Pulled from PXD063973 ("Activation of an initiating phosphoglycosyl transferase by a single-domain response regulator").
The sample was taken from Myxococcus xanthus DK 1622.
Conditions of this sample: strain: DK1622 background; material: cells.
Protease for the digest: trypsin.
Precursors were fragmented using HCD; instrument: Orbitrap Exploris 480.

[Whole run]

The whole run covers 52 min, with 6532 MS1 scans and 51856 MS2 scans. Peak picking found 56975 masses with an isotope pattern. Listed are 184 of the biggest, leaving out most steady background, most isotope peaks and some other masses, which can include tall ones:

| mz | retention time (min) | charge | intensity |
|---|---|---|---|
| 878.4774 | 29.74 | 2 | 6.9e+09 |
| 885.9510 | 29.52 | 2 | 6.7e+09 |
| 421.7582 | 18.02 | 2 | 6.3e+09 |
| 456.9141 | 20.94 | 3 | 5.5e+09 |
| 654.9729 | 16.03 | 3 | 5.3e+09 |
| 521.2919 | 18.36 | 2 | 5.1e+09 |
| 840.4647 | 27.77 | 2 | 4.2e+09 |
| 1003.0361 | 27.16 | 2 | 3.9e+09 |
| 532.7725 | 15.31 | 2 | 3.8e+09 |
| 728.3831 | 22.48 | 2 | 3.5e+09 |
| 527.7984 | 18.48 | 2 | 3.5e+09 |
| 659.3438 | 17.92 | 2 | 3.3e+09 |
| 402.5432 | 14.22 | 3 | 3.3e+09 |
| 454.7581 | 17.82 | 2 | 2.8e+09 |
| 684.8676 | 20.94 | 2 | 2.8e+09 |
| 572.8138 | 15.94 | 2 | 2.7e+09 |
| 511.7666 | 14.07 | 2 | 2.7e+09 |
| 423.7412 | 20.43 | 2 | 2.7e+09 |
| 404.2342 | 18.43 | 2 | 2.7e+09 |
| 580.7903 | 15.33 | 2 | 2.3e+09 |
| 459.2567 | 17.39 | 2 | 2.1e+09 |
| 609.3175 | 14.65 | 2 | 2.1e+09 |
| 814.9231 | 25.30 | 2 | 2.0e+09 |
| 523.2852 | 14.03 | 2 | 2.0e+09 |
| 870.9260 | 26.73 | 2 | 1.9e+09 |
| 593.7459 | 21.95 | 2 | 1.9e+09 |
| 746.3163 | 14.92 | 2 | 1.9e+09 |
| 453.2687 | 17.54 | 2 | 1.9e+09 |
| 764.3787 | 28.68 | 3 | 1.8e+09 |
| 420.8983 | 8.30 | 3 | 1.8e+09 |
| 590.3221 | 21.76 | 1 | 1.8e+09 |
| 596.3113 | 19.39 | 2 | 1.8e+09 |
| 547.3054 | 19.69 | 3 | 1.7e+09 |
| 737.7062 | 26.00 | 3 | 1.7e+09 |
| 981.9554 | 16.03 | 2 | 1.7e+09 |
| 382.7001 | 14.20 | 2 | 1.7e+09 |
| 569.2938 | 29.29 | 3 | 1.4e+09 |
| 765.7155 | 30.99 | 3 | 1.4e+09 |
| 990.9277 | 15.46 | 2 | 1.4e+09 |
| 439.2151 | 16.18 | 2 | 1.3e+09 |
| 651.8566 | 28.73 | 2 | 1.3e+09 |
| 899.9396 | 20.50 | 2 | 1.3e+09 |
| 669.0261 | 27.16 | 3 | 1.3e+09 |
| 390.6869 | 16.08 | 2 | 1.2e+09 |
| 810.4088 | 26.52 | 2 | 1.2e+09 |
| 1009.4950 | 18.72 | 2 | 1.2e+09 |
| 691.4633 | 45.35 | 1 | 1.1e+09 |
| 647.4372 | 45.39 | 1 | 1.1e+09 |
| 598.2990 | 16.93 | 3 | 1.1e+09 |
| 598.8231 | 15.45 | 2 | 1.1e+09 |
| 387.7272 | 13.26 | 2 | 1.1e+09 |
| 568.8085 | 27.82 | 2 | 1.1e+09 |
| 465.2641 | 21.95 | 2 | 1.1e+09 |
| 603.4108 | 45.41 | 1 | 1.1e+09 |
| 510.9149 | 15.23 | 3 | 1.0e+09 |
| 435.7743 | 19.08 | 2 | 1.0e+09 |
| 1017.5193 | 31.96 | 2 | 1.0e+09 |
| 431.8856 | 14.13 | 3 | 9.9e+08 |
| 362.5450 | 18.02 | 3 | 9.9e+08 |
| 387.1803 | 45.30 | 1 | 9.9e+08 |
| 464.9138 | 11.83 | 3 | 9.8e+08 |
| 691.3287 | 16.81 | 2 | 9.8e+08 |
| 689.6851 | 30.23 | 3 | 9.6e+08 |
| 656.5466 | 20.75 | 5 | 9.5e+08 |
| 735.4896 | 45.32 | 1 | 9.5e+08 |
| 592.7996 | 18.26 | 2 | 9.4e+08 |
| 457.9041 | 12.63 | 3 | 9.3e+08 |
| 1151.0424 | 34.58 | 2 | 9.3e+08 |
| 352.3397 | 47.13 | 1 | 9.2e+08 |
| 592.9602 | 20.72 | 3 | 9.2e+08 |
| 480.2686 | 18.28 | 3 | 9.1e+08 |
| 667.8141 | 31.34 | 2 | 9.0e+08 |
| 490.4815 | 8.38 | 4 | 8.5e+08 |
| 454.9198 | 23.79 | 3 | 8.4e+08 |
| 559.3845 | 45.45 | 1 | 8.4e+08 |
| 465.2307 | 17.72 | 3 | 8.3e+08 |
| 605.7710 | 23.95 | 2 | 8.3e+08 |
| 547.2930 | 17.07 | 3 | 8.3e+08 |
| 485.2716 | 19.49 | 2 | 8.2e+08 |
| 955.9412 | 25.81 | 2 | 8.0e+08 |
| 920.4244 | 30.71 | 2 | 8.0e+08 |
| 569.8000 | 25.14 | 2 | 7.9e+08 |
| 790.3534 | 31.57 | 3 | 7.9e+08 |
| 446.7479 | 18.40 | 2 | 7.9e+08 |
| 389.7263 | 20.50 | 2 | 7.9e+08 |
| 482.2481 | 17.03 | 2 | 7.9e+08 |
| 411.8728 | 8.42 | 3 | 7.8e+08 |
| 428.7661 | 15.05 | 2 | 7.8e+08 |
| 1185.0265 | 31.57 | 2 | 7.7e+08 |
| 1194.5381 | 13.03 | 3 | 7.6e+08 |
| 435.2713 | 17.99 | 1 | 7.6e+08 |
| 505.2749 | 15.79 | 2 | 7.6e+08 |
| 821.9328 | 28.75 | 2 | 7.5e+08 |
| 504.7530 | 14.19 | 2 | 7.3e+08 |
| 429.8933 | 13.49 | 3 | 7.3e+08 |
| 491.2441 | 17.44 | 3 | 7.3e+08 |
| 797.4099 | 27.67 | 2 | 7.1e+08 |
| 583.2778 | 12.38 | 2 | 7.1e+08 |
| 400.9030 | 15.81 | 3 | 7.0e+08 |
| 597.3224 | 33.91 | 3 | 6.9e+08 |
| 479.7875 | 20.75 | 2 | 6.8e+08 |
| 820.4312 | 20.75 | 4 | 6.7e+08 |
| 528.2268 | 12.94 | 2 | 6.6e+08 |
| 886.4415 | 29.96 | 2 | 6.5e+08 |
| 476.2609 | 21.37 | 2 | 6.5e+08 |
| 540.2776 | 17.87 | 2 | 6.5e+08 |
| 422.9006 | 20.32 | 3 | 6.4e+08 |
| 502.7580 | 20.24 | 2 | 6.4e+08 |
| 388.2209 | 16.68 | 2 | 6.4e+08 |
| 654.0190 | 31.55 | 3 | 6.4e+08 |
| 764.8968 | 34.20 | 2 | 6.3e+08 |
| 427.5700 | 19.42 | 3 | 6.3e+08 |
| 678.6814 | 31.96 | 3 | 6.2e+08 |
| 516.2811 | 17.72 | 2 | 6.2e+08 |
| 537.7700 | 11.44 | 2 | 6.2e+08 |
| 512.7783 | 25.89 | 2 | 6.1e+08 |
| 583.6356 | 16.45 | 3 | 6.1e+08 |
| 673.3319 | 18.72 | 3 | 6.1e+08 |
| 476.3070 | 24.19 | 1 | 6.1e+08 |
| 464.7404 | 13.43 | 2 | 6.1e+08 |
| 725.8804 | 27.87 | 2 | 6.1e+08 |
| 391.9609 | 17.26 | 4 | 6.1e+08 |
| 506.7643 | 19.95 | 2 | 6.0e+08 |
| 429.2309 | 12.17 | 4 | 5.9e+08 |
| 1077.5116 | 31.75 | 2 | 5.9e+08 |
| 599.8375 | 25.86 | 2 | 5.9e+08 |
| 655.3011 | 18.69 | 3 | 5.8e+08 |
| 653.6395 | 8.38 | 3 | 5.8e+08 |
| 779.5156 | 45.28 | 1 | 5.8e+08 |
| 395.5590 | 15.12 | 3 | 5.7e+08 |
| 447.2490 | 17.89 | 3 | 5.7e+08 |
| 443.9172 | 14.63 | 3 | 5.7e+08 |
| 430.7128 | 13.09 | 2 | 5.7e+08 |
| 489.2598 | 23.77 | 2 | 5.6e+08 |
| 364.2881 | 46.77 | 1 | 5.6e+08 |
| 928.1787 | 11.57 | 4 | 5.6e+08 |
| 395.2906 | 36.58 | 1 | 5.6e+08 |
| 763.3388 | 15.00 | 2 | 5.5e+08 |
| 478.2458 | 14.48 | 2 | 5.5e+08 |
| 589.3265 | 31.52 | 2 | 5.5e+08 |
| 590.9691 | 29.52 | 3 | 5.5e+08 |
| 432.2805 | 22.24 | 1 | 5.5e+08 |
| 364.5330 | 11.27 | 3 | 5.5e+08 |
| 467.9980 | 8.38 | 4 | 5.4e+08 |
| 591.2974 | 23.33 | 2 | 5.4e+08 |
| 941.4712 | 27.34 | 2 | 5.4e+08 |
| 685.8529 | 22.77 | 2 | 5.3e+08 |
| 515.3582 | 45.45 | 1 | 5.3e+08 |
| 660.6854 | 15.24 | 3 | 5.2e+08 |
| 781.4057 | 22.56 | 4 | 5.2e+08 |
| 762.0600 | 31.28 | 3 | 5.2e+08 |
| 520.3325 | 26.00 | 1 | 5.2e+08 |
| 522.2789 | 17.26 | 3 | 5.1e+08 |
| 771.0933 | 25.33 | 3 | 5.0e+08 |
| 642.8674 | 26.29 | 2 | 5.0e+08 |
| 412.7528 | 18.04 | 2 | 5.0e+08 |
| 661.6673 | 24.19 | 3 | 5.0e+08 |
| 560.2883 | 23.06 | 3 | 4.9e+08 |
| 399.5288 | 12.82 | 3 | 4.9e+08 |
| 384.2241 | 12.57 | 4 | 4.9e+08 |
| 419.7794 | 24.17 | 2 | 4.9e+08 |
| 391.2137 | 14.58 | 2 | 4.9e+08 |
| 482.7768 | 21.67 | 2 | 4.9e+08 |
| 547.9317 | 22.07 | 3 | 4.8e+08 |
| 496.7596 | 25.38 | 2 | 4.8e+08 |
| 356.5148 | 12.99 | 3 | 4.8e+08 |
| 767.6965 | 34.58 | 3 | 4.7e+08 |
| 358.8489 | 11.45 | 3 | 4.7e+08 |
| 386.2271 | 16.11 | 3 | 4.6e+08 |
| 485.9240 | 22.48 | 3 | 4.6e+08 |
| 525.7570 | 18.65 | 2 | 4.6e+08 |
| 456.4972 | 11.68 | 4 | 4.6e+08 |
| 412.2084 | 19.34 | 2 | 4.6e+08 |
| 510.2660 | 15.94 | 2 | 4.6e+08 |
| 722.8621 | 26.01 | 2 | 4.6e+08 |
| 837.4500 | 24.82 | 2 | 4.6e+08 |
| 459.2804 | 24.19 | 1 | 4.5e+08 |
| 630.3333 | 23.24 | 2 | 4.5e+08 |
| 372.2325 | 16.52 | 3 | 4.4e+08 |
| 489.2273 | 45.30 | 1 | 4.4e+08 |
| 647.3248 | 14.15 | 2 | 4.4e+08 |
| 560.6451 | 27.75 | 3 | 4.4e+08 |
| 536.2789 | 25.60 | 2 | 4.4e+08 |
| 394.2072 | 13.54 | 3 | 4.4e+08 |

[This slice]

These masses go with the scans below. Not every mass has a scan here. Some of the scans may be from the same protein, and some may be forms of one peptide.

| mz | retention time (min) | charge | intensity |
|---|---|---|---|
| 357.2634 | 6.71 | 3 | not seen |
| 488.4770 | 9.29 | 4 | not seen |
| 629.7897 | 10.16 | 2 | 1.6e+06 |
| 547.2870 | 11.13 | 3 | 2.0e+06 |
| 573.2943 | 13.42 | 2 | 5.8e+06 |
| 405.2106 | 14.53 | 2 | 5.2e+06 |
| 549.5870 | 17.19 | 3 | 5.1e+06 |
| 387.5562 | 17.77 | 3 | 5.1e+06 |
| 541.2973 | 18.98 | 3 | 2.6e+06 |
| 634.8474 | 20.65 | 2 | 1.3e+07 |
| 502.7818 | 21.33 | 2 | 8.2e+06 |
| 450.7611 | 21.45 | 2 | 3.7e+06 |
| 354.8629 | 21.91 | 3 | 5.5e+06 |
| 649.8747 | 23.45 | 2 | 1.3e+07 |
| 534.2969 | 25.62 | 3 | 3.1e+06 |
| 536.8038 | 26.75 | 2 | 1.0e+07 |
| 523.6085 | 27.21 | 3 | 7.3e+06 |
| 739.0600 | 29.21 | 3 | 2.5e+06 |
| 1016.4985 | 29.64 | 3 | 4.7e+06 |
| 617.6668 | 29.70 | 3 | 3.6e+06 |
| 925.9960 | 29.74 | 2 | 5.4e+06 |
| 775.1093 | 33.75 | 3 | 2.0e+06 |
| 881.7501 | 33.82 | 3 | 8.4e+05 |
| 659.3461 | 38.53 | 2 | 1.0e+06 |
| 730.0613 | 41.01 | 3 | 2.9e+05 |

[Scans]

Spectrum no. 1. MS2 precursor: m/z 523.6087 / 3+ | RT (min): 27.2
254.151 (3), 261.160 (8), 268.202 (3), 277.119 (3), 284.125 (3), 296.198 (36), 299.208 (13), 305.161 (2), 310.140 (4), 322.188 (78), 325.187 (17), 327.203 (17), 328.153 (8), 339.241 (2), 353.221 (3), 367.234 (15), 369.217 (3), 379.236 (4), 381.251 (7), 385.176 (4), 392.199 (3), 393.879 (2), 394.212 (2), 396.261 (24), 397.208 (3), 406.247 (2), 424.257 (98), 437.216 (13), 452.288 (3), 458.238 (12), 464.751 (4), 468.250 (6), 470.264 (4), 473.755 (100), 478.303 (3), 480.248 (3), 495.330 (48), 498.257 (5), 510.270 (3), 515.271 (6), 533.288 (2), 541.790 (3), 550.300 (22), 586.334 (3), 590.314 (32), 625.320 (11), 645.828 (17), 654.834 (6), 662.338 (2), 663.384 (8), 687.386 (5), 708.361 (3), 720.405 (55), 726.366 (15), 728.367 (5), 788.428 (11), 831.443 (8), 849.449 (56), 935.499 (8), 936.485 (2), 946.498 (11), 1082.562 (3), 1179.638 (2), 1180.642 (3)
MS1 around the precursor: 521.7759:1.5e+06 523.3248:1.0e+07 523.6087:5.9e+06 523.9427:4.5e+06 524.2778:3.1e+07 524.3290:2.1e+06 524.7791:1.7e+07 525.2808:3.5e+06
Peak labels: y4 (458.238) | y5 +K (586.334) | y6 +T (687.386) | y7 +T (788.428) | y8 +F (935.499) | y8^2 (468.250) | y9 +F (1082.562) | y9^2 (541.790) | y10 +P (1179.638) | y10^2 (590.314) | y10^3 (393.879) | y11^2 +E (654.834) | y12^2 +F (728.367) | b2 +IF (261.160) | y11-H2O^2 (645.828) | y10^3 13C (394.212) | y10 13C (1180.642)
What it could be: {"IFEPFFTTKPEGR": "90%"}
Probably mixed in: TPEGLLDFR, 2+, precursor 524.28. Ions: y2 (322.188) | b3 (328.153) | b4 (385.176) | y3 (437.216) | b5 (498.257) | y4 (550.300) | y5 (663.384) | y6 (720.405) | b7 (726.366) | y7 (849.449) | y8 (946.498)

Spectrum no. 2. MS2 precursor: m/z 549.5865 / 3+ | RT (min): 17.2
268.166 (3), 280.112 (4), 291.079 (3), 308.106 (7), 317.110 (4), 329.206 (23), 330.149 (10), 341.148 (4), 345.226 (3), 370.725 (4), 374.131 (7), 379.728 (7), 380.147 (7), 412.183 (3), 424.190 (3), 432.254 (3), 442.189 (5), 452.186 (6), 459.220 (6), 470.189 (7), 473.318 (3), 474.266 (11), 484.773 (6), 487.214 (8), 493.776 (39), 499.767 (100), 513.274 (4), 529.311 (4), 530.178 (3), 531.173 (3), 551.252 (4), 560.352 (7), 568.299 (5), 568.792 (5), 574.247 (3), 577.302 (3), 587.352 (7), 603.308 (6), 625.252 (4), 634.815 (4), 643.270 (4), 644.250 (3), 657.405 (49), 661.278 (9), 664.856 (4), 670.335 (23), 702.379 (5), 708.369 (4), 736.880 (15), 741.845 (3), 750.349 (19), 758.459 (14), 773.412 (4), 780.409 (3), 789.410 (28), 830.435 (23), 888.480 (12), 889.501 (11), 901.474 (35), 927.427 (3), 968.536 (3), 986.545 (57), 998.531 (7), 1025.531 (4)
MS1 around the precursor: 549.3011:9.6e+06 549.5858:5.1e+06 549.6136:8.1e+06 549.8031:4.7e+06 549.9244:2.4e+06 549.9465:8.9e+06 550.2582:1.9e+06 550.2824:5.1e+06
Peak labels: y3 +VAR (345.226) | y4 +E (474.266) | y5 +E (603.308) | y6 +V (702.379) | y7 +S (789.410) | y8 +V (888.480) | y9 +H (1025.531) | y9^2 (513.274) | y10^2 +Q (577.302) | y11^2 +D (634.815) | y12^2 +A (670.335) | y13^2 +C[Carbamidomethyl] (750.349) | b2 +FC[Carbamidomethyl] (308.106) | b6^2 (380.147) | y10-H2O^2 (568.299) | y10-NH3^2 (568.792) | a2 (280.112) | int ADQH (452.186)
What it could be: {"FC[Carbamidomethyl]ADQHVSVEEVAR": "90%"}
Probably mixed in: VPAGDALAVER, 2+, precursor 549.30. Ions: b3 (268.166) | y5 (587.352) | y7 (773.412) | y8 (830.435) | y9 (901.474) | y10 (998.531)

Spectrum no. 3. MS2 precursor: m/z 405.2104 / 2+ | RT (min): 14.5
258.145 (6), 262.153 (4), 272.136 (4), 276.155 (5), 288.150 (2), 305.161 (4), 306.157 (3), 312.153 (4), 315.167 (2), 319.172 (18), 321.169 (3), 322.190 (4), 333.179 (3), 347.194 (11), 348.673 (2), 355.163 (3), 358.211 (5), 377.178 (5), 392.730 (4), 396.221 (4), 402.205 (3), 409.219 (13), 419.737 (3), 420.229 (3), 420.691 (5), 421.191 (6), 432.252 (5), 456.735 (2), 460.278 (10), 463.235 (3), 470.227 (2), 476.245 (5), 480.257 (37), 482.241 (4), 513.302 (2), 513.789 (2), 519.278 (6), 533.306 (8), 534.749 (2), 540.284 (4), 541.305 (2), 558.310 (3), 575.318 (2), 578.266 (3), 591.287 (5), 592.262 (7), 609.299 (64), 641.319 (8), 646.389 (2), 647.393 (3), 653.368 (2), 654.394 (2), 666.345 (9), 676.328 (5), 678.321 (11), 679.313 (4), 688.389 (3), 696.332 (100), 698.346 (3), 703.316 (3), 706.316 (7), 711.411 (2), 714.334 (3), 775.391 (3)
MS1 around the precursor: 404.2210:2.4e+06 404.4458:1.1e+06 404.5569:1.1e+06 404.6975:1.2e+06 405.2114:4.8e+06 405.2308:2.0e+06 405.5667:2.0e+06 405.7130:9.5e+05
Peak labels: y2 +FR (322.190) | y3 +S (409.219) | y4 +A (480.257) | y5 +E (609.299) | y6 +S (696.332) | y6^2 (348.673) | y2-NH3 (305.161) | y4-NH3 (463.235) | y5-H2O (591.287) | y6-H2O (678.321) | b3-H2O (312.153) | b5-H2O (470.227)
What it could be: {"LSEASFR": "99%"}

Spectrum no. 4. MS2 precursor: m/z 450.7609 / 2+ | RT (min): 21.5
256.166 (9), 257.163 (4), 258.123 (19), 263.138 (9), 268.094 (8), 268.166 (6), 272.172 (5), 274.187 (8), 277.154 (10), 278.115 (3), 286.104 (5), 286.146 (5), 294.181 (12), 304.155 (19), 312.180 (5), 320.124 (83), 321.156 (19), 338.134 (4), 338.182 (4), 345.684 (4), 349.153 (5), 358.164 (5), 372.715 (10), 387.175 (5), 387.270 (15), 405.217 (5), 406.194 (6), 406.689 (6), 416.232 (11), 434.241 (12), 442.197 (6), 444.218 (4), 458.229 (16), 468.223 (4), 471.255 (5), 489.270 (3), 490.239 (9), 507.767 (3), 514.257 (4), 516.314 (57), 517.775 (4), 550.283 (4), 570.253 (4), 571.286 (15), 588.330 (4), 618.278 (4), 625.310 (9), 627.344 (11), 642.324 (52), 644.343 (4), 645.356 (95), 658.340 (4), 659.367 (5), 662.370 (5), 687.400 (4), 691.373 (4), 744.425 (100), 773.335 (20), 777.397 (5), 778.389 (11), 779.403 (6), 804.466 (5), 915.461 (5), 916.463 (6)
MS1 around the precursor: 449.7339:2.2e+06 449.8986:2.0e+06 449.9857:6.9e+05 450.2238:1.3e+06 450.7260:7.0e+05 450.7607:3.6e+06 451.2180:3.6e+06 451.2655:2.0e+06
Peak labels: y2 +VR (274.187) | y3 +L (387.270) | y4 +E (516.314) | y5 +E (645.356) | y6 +V (744.425) | y6^2 (372.715) | b3 +GVV (256.166) | b5 +EE (514.257) | y2-NH3 (257.163) | int VEE (358.164)
What it could be: {"GVVEELVR": "99%"}

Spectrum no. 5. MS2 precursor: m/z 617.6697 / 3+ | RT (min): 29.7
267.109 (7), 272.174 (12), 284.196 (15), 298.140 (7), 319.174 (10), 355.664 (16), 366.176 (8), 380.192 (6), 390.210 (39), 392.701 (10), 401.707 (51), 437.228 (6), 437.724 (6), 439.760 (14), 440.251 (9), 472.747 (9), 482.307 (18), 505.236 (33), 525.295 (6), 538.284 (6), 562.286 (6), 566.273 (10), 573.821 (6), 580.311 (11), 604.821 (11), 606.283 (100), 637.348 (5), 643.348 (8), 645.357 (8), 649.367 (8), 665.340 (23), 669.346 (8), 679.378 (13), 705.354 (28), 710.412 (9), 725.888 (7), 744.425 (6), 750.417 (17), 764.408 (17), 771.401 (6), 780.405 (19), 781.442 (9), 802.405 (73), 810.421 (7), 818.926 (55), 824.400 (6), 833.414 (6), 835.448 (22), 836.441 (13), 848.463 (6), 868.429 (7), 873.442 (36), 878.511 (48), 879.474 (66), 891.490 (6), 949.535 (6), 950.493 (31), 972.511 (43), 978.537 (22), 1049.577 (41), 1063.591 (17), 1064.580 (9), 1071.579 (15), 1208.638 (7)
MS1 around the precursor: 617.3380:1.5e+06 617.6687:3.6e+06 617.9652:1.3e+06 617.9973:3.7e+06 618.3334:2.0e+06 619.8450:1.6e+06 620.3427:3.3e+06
Peak labels: y3 +SGR (319.174) | y4 +A (390.210) | y5 +D (505.236) | y6 +T (606.283) | y7 +V (705.354) | y8 +P (802.405) | y8^2 (401.707) | y9 +A (873.442) | y9^2 (437.228) | y10 +V (972.511) | y11 +V (1071.579) | y12 +H (1208.638) | y12^2 (604.821) | y13^2 +E (669.346) | y14^2 +L (725.888) | y15^2 +W (818.926) | b5 (643.348) | b6 +H (780.405) | b7 +V (879.474) | b8 +V (978.537) | b9 +A (1049.577) | b9^2 (525.295) | b10^2 +P (573.821) | b15^2 (810.421) | y8-H2O^2 (392.701) | int EH (267.109) | int EHV (366.176) | int LEH (380.192) | int WLEH (566.273)
What it could be: {"TLWLEHVVAPVTDASGR": "90%"}

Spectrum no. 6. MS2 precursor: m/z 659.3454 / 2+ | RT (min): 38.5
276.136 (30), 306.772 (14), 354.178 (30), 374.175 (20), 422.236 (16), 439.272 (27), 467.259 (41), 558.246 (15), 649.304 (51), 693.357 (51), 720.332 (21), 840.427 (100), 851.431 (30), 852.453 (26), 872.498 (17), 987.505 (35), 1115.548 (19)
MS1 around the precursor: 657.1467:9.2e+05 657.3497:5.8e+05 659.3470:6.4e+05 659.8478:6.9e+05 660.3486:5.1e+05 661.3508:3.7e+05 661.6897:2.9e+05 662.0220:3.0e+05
Peak labels: y7 (851.431) | b6 (467.259) | b8 +PE (693.357) | b9 +F (840.427) | b10 +F (987.505) | b11 +Q (1115.548) | int FQ (276.136) | int PEFFQA (720.332)
What it could be: {"IAGGPAPEFFQAL": "90%"}

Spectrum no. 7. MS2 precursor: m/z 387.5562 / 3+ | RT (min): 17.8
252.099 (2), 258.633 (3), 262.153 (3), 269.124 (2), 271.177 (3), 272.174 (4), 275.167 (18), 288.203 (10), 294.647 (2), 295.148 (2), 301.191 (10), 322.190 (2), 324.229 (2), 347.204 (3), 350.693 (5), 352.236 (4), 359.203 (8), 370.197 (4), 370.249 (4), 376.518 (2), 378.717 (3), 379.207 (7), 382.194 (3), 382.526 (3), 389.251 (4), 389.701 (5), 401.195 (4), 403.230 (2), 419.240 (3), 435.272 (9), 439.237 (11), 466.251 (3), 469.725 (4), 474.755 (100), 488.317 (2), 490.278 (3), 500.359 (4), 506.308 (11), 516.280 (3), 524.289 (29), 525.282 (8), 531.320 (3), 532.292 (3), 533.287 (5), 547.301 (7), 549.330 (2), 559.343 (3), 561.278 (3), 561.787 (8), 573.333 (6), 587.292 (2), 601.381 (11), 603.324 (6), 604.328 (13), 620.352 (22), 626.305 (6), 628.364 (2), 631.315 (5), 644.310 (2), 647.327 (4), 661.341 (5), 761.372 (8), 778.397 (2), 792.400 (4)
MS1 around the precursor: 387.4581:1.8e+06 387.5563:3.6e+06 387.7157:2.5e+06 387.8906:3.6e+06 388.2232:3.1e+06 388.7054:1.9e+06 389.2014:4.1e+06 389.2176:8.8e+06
Peak labels: y4 (549.330) | y4^2 (275.167) | y6 +ND (778.397) | y6^2 (389.701) | y7^2 +V (439.237) | y8^2 +A (474.755) | y9^2 +V (524.289) | y5-NH3 (647.327) | y6-NH3 (761.372)
What it could be: {"LVAVNDAFRR": "99%"}

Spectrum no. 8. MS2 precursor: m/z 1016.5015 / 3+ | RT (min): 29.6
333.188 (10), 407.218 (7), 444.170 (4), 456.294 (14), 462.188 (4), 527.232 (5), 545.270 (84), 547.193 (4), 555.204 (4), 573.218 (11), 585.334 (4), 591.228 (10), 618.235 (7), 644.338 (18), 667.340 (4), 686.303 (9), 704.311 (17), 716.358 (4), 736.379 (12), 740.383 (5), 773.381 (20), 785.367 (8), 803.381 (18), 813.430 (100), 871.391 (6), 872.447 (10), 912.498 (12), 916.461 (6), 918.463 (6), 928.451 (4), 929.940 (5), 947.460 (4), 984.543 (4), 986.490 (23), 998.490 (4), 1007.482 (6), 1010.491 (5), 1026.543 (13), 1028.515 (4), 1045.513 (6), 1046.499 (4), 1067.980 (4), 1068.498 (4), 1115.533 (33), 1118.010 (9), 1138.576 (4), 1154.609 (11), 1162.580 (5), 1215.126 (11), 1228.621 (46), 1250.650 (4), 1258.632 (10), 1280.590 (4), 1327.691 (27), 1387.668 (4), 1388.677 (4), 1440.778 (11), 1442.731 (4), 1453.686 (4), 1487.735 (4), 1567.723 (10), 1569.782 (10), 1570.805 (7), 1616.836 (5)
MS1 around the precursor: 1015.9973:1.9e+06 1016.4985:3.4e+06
Peak labels: y4 (456.294) | y5 +E (585.334) | y7 +PM (813.430) | y7^2 (407.218) | y8 +V (912.498) | y9 +N (1026.543) | y10 +Q (1154.609) | y13^2 +PDL (740.383) | y22^2 (1215.126) | y23^2 +A (1250.650) | b4 (547.193) | b5 +A (618.235) | b13 (1453.686) | b14 +N (1567.723) | prec-NH3^3 (1010.491) | int PDLQNV (667.340)
What it could be: {"AEWC[Carbamidomethyl]APGVKPEIDNPDLQNVPMEPALR picked at isotope +1": "90%"}

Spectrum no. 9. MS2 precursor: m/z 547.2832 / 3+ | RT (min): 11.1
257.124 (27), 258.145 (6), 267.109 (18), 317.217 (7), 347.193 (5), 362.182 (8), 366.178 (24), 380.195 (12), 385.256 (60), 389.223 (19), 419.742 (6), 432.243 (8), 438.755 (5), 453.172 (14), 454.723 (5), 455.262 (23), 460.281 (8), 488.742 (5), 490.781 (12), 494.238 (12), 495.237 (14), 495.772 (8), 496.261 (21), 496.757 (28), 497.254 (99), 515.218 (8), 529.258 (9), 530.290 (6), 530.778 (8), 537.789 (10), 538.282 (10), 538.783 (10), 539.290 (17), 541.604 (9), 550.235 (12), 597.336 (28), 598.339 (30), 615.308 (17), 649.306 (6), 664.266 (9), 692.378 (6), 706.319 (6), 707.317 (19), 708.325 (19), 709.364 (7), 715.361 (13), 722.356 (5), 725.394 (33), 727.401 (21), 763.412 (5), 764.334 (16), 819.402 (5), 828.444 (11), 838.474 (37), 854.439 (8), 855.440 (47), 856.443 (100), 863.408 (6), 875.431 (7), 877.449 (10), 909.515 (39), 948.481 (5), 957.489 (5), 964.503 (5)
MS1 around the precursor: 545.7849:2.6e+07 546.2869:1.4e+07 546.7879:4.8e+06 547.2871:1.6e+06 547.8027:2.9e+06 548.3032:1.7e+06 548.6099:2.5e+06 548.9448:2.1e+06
Peak labels: y5 (550.235) | y6 +V (649.306) | y7 +D (764.334) | y8 +V (863.408) | b6^2 (389.223) | b7^2 +V (438.755) | b8^2 +D (496.261) | y5-NH3^2 (267.109) | prec-NH3^3 (541.604)
What it could be: {"ILREHQVDVAC[Carbamidomethyl]SGR": "90%"}
Probably mixed in: VHEQPDPLR, 2+, precursor 545.79. Ions: b3 (366.178) | y3 (385.256) | b4 (494.238) | y5 (597.336) | b6 (706.319) | y6 (725.394) | y7 (854.439)

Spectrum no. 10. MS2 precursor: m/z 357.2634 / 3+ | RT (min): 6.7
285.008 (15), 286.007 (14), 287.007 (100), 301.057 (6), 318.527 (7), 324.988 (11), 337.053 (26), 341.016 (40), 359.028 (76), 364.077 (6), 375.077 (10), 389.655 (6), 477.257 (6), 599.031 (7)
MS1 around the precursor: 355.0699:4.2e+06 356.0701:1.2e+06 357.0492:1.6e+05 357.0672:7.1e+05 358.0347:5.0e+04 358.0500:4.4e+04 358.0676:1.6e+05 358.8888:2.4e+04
Peak labels: -
What it could be: none found

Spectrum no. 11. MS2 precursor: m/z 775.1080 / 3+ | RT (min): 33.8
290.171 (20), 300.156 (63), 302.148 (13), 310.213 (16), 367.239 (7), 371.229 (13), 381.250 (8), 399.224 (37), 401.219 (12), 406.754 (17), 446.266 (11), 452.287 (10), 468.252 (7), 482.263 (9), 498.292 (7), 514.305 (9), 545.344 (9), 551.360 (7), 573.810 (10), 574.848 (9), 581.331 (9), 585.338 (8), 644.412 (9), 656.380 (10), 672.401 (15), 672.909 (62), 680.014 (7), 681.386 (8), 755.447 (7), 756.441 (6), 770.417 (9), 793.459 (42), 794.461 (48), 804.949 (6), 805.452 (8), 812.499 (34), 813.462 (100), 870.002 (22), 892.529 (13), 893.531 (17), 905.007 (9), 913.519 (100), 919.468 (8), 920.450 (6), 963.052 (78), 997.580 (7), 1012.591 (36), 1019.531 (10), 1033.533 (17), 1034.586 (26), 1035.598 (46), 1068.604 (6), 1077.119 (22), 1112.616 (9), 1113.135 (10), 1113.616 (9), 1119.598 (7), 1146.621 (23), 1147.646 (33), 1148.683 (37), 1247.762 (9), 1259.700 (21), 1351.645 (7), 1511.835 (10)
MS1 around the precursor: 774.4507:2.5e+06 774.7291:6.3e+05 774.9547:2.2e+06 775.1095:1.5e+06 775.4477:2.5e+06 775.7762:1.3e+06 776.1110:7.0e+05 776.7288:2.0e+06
Peak labels: y5 (545.344) | y6 +V (644.412) | y8 +PA (812.499) | y8^2 (406.754) | y10 +GQ (997.580) | y11 +D (1112.616) | y15^2 (813.462) | y16^2 +L (870.002) | y17^2 +S (913.519) | y18^2 +V (963.052) | y19^2 +V (1012.591) | y20^2 +E (1077.119) | b3 +VAE (300.156) | b4 +V (399.224) | b5 +V (498.292) | b14 (1511.835) | b15^2 +P (804.949) | y17-NH3^2 (905.007) | y20-NH3^2 (1068.604) | a4 (371.229) | b15^2 13C (805.452) | y11 13C (1113.616)
What it could be: {"VAEVVSLPLRFDGQPAVVSIAR": "99%"}

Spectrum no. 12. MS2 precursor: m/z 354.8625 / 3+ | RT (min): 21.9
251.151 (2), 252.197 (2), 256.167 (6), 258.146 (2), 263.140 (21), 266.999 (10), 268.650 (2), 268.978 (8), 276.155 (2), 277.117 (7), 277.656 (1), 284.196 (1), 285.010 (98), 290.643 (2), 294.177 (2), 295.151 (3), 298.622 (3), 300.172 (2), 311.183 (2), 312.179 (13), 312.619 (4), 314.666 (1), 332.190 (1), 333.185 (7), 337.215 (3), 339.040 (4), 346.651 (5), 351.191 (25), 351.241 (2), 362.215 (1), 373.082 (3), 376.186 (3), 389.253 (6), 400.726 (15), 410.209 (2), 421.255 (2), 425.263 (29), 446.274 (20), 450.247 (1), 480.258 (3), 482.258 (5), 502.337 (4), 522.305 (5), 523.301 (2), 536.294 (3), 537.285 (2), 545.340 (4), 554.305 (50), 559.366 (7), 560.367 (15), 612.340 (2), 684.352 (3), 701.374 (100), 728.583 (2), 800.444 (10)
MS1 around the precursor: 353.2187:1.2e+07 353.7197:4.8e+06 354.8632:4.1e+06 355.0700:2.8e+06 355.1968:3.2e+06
Peak labels: y2 +HR (312.179) | y3 +L (425.263) | y4 +E (554.305) | y4^2 (277.656) | y5 +F (701.374) | y5^2 (351.191) | y6 +V (800.444) | y6^2 (400.726) | y7^2 +Y (482.258) | b2 +VY (263.140) | y2-NH3 (295.151) | y4-H2O (536.294) | y4-NH3 (537.285) | y4-H2O^2 (268.650) | y5-NH3 (684.352) | int LH (251.151) | int FE (277.117) | int VFE (376.186) | int YVF (410.209)
What it could be: {"VYVFELHR": "99%"}

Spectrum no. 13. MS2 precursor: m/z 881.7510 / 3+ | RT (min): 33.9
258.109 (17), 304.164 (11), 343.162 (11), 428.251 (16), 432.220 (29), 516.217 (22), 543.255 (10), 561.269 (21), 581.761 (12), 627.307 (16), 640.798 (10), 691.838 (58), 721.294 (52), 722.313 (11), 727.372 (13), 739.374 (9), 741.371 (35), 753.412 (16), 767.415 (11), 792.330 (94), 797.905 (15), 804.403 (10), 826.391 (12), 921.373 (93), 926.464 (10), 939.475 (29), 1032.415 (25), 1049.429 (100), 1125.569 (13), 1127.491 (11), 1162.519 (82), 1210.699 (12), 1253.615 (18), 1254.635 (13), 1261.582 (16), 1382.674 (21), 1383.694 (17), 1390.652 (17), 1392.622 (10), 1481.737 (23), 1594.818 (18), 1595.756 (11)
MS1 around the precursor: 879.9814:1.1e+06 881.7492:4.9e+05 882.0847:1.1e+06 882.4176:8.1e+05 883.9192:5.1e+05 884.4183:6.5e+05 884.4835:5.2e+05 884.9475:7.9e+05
Peak labels: y2 +ER (304.164) | y4 +GA (432.220) | y5 +E (561.269) | y6 +C[Carbamidomethyl] (721.294) | y7 +A (792.330) | y8 +E (921.373) | y9 +Q (1049.429) | y10 +L (1162.519) | y10^2 (581.761) | y11 +V (1261.582) | y12 +E (1390.652) | b4 (428.251) | b7 +PDL (753.412) | b9 +GE (939.475) | b10 +W (1125.569) | b11 +Q (1253.615) | b11^2 (627.307) | b12 +E (1382.674) | b12^2 (691.838) | b13 +V (1481.737) | b13^2 (741.371) | b14 +L (1594.818) | b14^2 (797.905) | b16^2 +QE (926.464) | y5-H2O (543.255) | y9-NH3 (1032.415) | y9-H2O^2 (516.217) | int QE (258.109)
What it could be: {"LKGEPDLGEWQEVLQEAC[Carbamidomethyl]EGAER": "99%"}

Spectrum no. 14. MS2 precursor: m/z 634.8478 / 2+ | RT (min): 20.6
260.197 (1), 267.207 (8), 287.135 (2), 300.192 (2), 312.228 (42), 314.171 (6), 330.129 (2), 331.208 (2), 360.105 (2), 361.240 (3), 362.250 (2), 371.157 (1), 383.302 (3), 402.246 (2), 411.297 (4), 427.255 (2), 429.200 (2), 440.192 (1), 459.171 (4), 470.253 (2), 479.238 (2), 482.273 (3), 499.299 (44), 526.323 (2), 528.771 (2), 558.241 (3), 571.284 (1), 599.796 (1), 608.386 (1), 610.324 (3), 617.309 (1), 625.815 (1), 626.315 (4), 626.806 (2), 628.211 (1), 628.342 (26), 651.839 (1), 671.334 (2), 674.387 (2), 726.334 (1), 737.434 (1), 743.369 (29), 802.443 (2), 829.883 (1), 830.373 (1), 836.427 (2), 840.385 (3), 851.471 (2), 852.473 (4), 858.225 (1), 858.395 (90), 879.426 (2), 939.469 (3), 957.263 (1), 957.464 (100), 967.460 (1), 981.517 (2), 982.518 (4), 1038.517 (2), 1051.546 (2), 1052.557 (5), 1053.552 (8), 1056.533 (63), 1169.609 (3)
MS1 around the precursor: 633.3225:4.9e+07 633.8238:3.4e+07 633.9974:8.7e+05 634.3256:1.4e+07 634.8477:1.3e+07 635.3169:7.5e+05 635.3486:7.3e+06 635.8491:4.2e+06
Peak labels: y3 +VGR (331.208) | y4 +A (402.246) | y5 +P (499.299) | y6 +E (628.342) | y7 +D (743.369) | y8 +D (858.395) | y9 +V (957.464) | y9^2 (479.238) | y10 +V (1056.533) | y10^2 (528.771) | y11 +L (1169.609) | b3 +VLV (312.228) | b4 +V (411.297) | b5 +D (526.323) | y5-NH3 (482.273) | y8-H2O (840.385) | y10-H2O (1038.517) | a4 (383.302) | int VVD (314.171) | int VDD (330.129) | int DDE (360.105) | int LVVD (427.255) | int VVDD (429.200) | int VDDE (459.171)
What it could be: {"VLVVDDEPAVGR": "99%"}

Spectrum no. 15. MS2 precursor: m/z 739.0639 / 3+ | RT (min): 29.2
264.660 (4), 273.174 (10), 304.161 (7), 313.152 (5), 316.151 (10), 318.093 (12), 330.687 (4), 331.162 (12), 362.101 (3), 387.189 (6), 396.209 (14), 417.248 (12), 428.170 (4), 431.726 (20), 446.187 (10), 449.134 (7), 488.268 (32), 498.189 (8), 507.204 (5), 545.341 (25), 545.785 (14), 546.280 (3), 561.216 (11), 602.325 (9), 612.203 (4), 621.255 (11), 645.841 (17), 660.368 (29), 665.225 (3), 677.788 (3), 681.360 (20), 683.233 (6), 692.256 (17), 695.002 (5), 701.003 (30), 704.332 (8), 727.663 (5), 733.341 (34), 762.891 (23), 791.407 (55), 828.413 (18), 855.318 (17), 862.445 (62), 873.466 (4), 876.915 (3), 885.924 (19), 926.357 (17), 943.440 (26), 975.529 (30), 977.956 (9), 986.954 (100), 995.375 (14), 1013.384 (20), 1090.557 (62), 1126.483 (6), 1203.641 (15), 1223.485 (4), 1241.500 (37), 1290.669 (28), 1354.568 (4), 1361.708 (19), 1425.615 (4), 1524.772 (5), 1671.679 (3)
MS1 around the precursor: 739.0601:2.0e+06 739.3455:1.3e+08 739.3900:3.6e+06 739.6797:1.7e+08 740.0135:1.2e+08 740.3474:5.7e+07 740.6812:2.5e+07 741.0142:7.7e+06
Peak labels: -
What it could be: not identified
Part of the spectrum fits: DKSDDMYASIDLAMDKIER, 3+, precursor 739.34. Ions: y2 (304.161) | b3 (331.162) | y3 (417.248) | b4 (446.187) | y4 (545.341) | b5 (561.216) | y5 (660.368) | b6 (692.256) | y6 (791.407) | b7 (855.318) | y7 (862.445) | b8 (926.357) | y8 (975.529) | b9 (1013.384) | y9 (1090.557) | y10 (1203.641) | b11 (1241.500) | y11 (1290.669) | y12 (1361.708) | b13 (1425.615) | y13 (1524.772) | b15 (1671.679)

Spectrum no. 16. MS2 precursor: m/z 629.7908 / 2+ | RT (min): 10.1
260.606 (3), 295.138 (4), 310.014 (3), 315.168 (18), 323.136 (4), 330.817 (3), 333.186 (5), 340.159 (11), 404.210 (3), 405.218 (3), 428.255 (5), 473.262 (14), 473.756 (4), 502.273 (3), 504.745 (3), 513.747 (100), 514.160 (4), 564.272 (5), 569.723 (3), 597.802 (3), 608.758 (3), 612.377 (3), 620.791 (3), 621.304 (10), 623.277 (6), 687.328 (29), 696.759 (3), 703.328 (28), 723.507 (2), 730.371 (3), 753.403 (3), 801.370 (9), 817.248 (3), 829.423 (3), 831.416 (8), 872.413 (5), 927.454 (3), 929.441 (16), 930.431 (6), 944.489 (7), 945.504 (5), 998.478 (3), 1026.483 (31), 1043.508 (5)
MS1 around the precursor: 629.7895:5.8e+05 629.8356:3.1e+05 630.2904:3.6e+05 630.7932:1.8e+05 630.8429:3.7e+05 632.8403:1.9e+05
Peak labels: y3 +QEK (404.210) | y6 +PAD (687.328) | y7 +N (801.370) | y8 +A (872.413) | y9 +G (929.441) | y10 +P (1026.483) | y10^2 (513.747) | y11^2 +T (564.272) | y10-H2O^2 (504.745) | prec-H2O^2 (620.791) | int PGAN (340.159)
What it could be: {"MTPGANPADQEK": "99%"}

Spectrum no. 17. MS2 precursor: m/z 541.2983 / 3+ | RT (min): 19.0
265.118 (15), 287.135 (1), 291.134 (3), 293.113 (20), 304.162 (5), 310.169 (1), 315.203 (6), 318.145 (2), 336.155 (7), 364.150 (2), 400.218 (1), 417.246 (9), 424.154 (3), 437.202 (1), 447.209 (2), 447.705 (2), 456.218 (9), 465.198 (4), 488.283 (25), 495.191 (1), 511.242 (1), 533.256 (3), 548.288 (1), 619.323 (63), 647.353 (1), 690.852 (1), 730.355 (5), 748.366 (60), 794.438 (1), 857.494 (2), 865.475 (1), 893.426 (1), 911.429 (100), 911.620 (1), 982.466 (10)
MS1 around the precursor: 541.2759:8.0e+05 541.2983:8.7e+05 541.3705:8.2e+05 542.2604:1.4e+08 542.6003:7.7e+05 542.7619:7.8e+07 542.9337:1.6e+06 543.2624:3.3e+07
Peak labels: y2 +ER (304.162) | y4 +LM (548.288) | y5 +V (647.353) | y7 +PL (857.494) | y12^2 (690.852) | y2-NH3 (287.135) | b6-NH3 (619.323) | b7-NH3 (748.366)
What it could be: {"LKEGAHEPLVLMER": "85%"}
Probably mixed in: TAYEMALER, 2+, precursor 542.26. Ions: b3 (336.155) | y3 (417.246) | b4 (465.198) | y4 (488.283) | y7 (911.429) | y8 (982.466)

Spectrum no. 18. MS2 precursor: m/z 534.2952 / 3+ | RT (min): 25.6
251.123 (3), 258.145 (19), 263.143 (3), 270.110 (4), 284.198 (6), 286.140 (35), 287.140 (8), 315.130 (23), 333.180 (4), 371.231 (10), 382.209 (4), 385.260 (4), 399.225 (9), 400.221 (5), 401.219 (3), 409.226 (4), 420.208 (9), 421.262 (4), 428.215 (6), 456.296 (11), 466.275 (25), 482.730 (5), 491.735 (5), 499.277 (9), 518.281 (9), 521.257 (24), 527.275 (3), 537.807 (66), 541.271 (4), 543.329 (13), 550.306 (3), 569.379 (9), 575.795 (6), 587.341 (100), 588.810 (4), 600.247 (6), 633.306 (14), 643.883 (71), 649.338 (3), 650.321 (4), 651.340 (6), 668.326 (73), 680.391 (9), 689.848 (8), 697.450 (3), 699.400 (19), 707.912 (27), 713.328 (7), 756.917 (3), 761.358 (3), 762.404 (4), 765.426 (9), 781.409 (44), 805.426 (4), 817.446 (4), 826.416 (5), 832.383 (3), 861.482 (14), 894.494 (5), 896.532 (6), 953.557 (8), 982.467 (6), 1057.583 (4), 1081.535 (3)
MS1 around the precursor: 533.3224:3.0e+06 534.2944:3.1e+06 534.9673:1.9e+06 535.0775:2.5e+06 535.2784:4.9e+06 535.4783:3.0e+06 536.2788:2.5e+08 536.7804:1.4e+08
Peak labels: y5 (651.340) | y7 +PL (861.482) | y9^2 +GR (537.807) | y10^2 +V (587.341) | y11^2 +L (643.883) | y12^2 +Q (707.912) | y13^2 +D (765.426) | b3 +ADQ (315.130) | b4 +L (428.215) | y9-NH3 (1057.583) | y12-NH3^2 (699.400) | y13-NH3^2 (756.917) | a4 (400.221)
What it could be: {"ADQLVGRPLTEFVR": "90%"}

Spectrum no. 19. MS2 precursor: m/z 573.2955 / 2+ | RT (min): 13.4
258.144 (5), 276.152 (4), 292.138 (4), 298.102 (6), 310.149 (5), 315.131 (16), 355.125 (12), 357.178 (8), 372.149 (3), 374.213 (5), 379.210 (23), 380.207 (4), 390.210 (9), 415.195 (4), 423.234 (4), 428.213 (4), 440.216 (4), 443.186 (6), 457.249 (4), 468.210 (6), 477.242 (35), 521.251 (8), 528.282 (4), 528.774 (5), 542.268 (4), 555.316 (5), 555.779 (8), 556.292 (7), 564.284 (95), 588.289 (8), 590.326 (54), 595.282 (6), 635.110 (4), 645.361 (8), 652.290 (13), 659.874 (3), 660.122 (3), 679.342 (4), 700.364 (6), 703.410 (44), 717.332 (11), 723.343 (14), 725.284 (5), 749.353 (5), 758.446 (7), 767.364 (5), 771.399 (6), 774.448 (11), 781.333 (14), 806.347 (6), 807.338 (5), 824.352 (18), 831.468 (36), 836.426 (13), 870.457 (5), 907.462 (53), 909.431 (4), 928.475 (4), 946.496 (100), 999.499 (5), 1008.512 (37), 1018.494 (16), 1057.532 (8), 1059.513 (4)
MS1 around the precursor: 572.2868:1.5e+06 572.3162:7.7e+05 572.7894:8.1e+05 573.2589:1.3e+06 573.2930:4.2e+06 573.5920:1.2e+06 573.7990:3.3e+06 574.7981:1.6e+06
Peak labels: y3 +SQR (390.210) | y4 +S (477.242) | y5 +L (590.326) | y6 +I (703.410) | y7 +A (774.448) | y8 +G (831.468) | y9 +D (946.496) | b3 +AQD (315.131) | b4 +G (372.149) | b5 +A (443.186) | y10-NH3 (1057.532) | y10-H2O^2 (528.774) | b3-NH3 (298.102) | b4-NH3 (355.125) | a5 (415.195) | int DGAI (357.178)
What it could be: {"AQDGAILSSQR": "90%"}
Probably mixed in: VGNHDETAIEMM[Oxidation]QAR, 3+, precursor 573.26. Ions: y3 (374.213) | y4 (521.251) | y5 (652.290) | y6 (781.333) | b8 (824.352)

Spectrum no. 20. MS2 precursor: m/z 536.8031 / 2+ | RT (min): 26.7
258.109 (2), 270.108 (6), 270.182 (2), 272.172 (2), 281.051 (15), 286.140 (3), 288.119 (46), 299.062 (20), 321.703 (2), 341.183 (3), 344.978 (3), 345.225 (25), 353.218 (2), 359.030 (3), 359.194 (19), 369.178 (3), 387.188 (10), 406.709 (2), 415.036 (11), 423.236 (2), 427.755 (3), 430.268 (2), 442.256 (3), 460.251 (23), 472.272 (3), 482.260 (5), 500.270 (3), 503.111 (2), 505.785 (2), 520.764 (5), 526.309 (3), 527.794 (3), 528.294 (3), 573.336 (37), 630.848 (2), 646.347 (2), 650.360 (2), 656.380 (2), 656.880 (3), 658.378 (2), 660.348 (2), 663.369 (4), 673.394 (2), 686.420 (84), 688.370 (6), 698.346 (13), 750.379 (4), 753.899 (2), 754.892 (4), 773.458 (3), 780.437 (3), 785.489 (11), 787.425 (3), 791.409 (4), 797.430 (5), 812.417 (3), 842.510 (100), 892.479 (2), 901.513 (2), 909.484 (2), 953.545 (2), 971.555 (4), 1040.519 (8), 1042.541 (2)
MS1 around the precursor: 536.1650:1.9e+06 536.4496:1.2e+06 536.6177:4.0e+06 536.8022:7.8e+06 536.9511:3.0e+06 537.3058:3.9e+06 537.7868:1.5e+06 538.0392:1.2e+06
Peak labels: y3 +LGR (345.225) | y4 +D (460.251) | y5 +L (573.336) | y6 +L (686.420) | y7 +V (785.489) | y8 +G (842.510) | y9 +E (971.555) | b3 +TEG (288.119) | b4 +V (387.188) | b5 +L (500.270) | y9-H2O (953.545) | b3-H2O (270.108) | b4-H2O (369.178) | b5-H2O (482.260) | a4 (359.194) | prec-H2O^2 (527.794) | prec-NH3^2 (528.294) | int GVL (270.182) | int EGV (286.140)
What it could be: {"TEGVLLDLGR": "99%"}
Probably mixed in: MENRPLALDMPLSELKNPSIATQHTLHR, 6+, precursor 536.28. Ions: y4 (526.309) | y5 (663.369) | y7 (892.479) | b9 (1040.519)

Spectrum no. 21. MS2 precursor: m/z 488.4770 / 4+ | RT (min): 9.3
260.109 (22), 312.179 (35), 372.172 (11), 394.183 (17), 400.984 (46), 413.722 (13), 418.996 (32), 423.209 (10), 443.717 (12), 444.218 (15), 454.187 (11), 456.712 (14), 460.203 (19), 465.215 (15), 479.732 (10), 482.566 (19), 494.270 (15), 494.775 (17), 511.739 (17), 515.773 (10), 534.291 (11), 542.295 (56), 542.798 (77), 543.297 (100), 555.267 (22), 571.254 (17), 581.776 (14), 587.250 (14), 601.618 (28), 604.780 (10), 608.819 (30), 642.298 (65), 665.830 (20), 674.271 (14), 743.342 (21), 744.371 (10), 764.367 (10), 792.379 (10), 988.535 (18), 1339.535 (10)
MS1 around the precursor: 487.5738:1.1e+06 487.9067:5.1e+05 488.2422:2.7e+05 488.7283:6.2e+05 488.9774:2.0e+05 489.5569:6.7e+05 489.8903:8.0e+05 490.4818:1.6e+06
Peak labels: y2 +HR (312.179) | y4 +NE (555.267) | y5 +S (642.298) | y6 +T (743.342) | y6^2 (372.172) | y7^2 +W (465.215) | y9^2 +PD (571.254) | b2 +MQ (260.109) | b9^2 (511.739) | b10^2 +W (604.780) | y3-H2O (423.209) | b7-H2O (792.379) | int PDWTS (587.250)
What it could be: {"MQKPHSTPDWTSNEHR": "90%"}

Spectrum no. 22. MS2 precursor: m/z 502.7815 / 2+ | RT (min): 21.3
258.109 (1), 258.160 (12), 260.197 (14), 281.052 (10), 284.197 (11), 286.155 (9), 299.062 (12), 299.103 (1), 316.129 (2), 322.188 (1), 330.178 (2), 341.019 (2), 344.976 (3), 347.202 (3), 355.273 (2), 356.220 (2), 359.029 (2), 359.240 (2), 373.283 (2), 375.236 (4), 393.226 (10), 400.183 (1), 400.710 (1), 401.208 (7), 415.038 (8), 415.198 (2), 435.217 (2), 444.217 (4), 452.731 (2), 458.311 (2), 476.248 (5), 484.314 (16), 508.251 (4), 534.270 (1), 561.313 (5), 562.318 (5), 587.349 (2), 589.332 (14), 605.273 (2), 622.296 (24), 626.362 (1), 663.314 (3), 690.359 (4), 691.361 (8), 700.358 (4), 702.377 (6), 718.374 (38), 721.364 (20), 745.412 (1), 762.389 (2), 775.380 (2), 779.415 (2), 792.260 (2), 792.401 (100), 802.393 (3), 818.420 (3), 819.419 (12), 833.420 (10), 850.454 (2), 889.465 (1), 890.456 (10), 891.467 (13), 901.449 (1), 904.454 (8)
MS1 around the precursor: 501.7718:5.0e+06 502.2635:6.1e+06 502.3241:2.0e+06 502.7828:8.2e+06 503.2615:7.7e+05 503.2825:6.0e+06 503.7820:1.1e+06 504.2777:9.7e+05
Peak labels: y2 +FR (322.188) | y3 +A (393.226) | y4 +D (508.251) | y5 +N (622.296) | y6 +V (721.364) | y7 +A (792.401) | y8 +V (891.467) | b3 +LVA (284.197) | y5-NH3 (605.273) | y7-NH3 (775.380) | int AVND (400.183)
What it could be: {"LVAVNDAFR": "99%"}

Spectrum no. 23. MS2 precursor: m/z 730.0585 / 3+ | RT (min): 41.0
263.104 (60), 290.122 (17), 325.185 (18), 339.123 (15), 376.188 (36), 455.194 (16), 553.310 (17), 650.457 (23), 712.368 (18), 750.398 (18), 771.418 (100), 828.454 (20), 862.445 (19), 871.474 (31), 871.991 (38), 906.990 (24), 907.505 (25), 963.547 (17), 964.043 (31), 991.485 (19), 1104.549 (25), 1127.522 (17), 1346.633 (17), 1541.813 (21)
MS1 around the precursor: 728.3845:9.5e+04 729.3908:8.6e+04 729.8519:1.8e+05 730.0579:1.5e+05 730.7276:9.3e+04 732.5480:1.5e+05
Peak labels: y7 (862.445) | y8 +E (991.485) | y9 +L (1104.549) | y13 (1541.813) | y13^2 (771.418) | y15^2 +SI (871.474) | y16^2 +A (906.990) | y17^2 +L (963.547) | b2 +DF (263.104) | b3 +L (376.188) | b16^2 (907.505) | int IPN (325.185) | y17^2 13C (964.043)
What it could be: {"DFLASIPNLLLEKPFDEAR": "90%"}

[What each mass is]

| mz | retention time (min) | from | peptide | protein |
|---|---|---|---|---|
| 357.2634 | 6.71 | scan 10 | unknown | - |
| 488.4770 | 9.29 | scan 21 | MQKPHSTPDWTSNEHR | histidine kinase (Q1DFU6) |
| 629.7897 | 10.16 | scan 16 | MTPGANPADQEK | histidine kinase (Q1CX91) |
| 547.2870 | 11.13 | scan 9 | ILREHQVDVAC[Carbamidomethyl]SGR | histidine kinase (Q1DFU6) |
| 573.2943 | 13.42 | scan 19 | AQDGAILSSQR | histidine kinase (Q1DFU6) |
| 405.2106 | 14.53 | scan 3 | LSEASFR | histidine kinase (Q1DFU6) |
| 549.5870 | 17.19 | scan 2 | FC[Carbamidomethyl]ADQHVSVEEVAR | histidine kinase (Q1CX91) |
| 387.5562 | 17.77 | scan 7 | LVAVNDAFRR | histidine kinase (Q1CX91) |
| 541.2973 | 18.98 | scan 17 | LKEGAHEPLVLMER | histidine kinase (Q1CX91) |
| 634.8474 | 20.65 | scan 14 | VLVVDDEPAVGR | histidine kinase (Q1DFU6) |
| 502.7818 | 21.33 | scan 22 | LVAVNDAFR | histidine kinase (Q1CX91) |
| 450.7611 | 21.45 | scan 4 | GVVEELVR | histidine kinase (Q1DFU6) |
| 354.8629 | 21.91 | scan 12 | VYVFELHR | histidine kinase (Q1DFU6) |
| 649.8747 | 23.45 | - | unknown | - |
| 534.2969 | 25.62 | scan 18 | ADQLVGRPLTEFVR | histidine kinase (Q1DFU6) |
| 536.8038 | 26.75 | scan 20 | TEGVLLDLGR | histidine kinase (Q1CX91) |
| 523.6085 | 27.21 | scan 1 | IFEPFFTTKPEGR | histidine kinase (Q1CX91) |
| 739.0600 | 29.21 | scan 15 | unknown | - |
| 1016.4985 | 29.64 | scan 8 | AEWC[Carbamidomethyl]APGVKPEIDNPDLQNVPMEPALR picked at isotope +1 | histidine kinase (Q1DFU6) |
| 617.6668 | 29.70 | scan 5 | TLWLEHVVAPVTDASGR | histidine kinase (Q1DFU6) |
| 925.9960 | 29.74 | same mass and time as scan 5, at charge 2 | TLWLEHVVAPVTDASGR | histidine kinase (Q1DFU6) |
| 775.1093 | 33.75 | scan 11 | VAEVVSLPLRFDGQPAVVSIAR | histidine kinase (Q1DFU6) |
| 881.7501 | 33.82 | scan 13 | LKGEPDLGEWQEVLQEAC[Carbamidomethyl]EGAER | histidine kinase (Q1DFU6) |
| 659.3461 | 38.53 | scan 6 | IAGGPAPEFFQAL | histidine kinase (Q1CX91) |
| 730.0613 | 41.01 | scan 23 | DFLASIPNLLLEKPFDEAR | histidine kinase (Q1DFU6) |

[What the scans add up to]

- Scans 1, 2, 6, 7, 16, 17, 20 and 22: 8 peptides of histidine kinase (MXAN_6865, Q1CX91). These scans cover residues 3-15, 32-55, 119-128, 177-190, 443-454 and 578-590 of its 631 residues.
- Scans 3, 4, 5, 8, 9, 11, 12, 13, 14, 18, 19, 21 and 23: 13 peptides of histidine kinase (MXAN_0195, Q1DFU6). These scans cover residues 16-31, 195-240, 421-437, 460-466, 500-513, 541-562, 629-651, 844-855, 860-873, 931-949 and 952-959 of its 967 residues.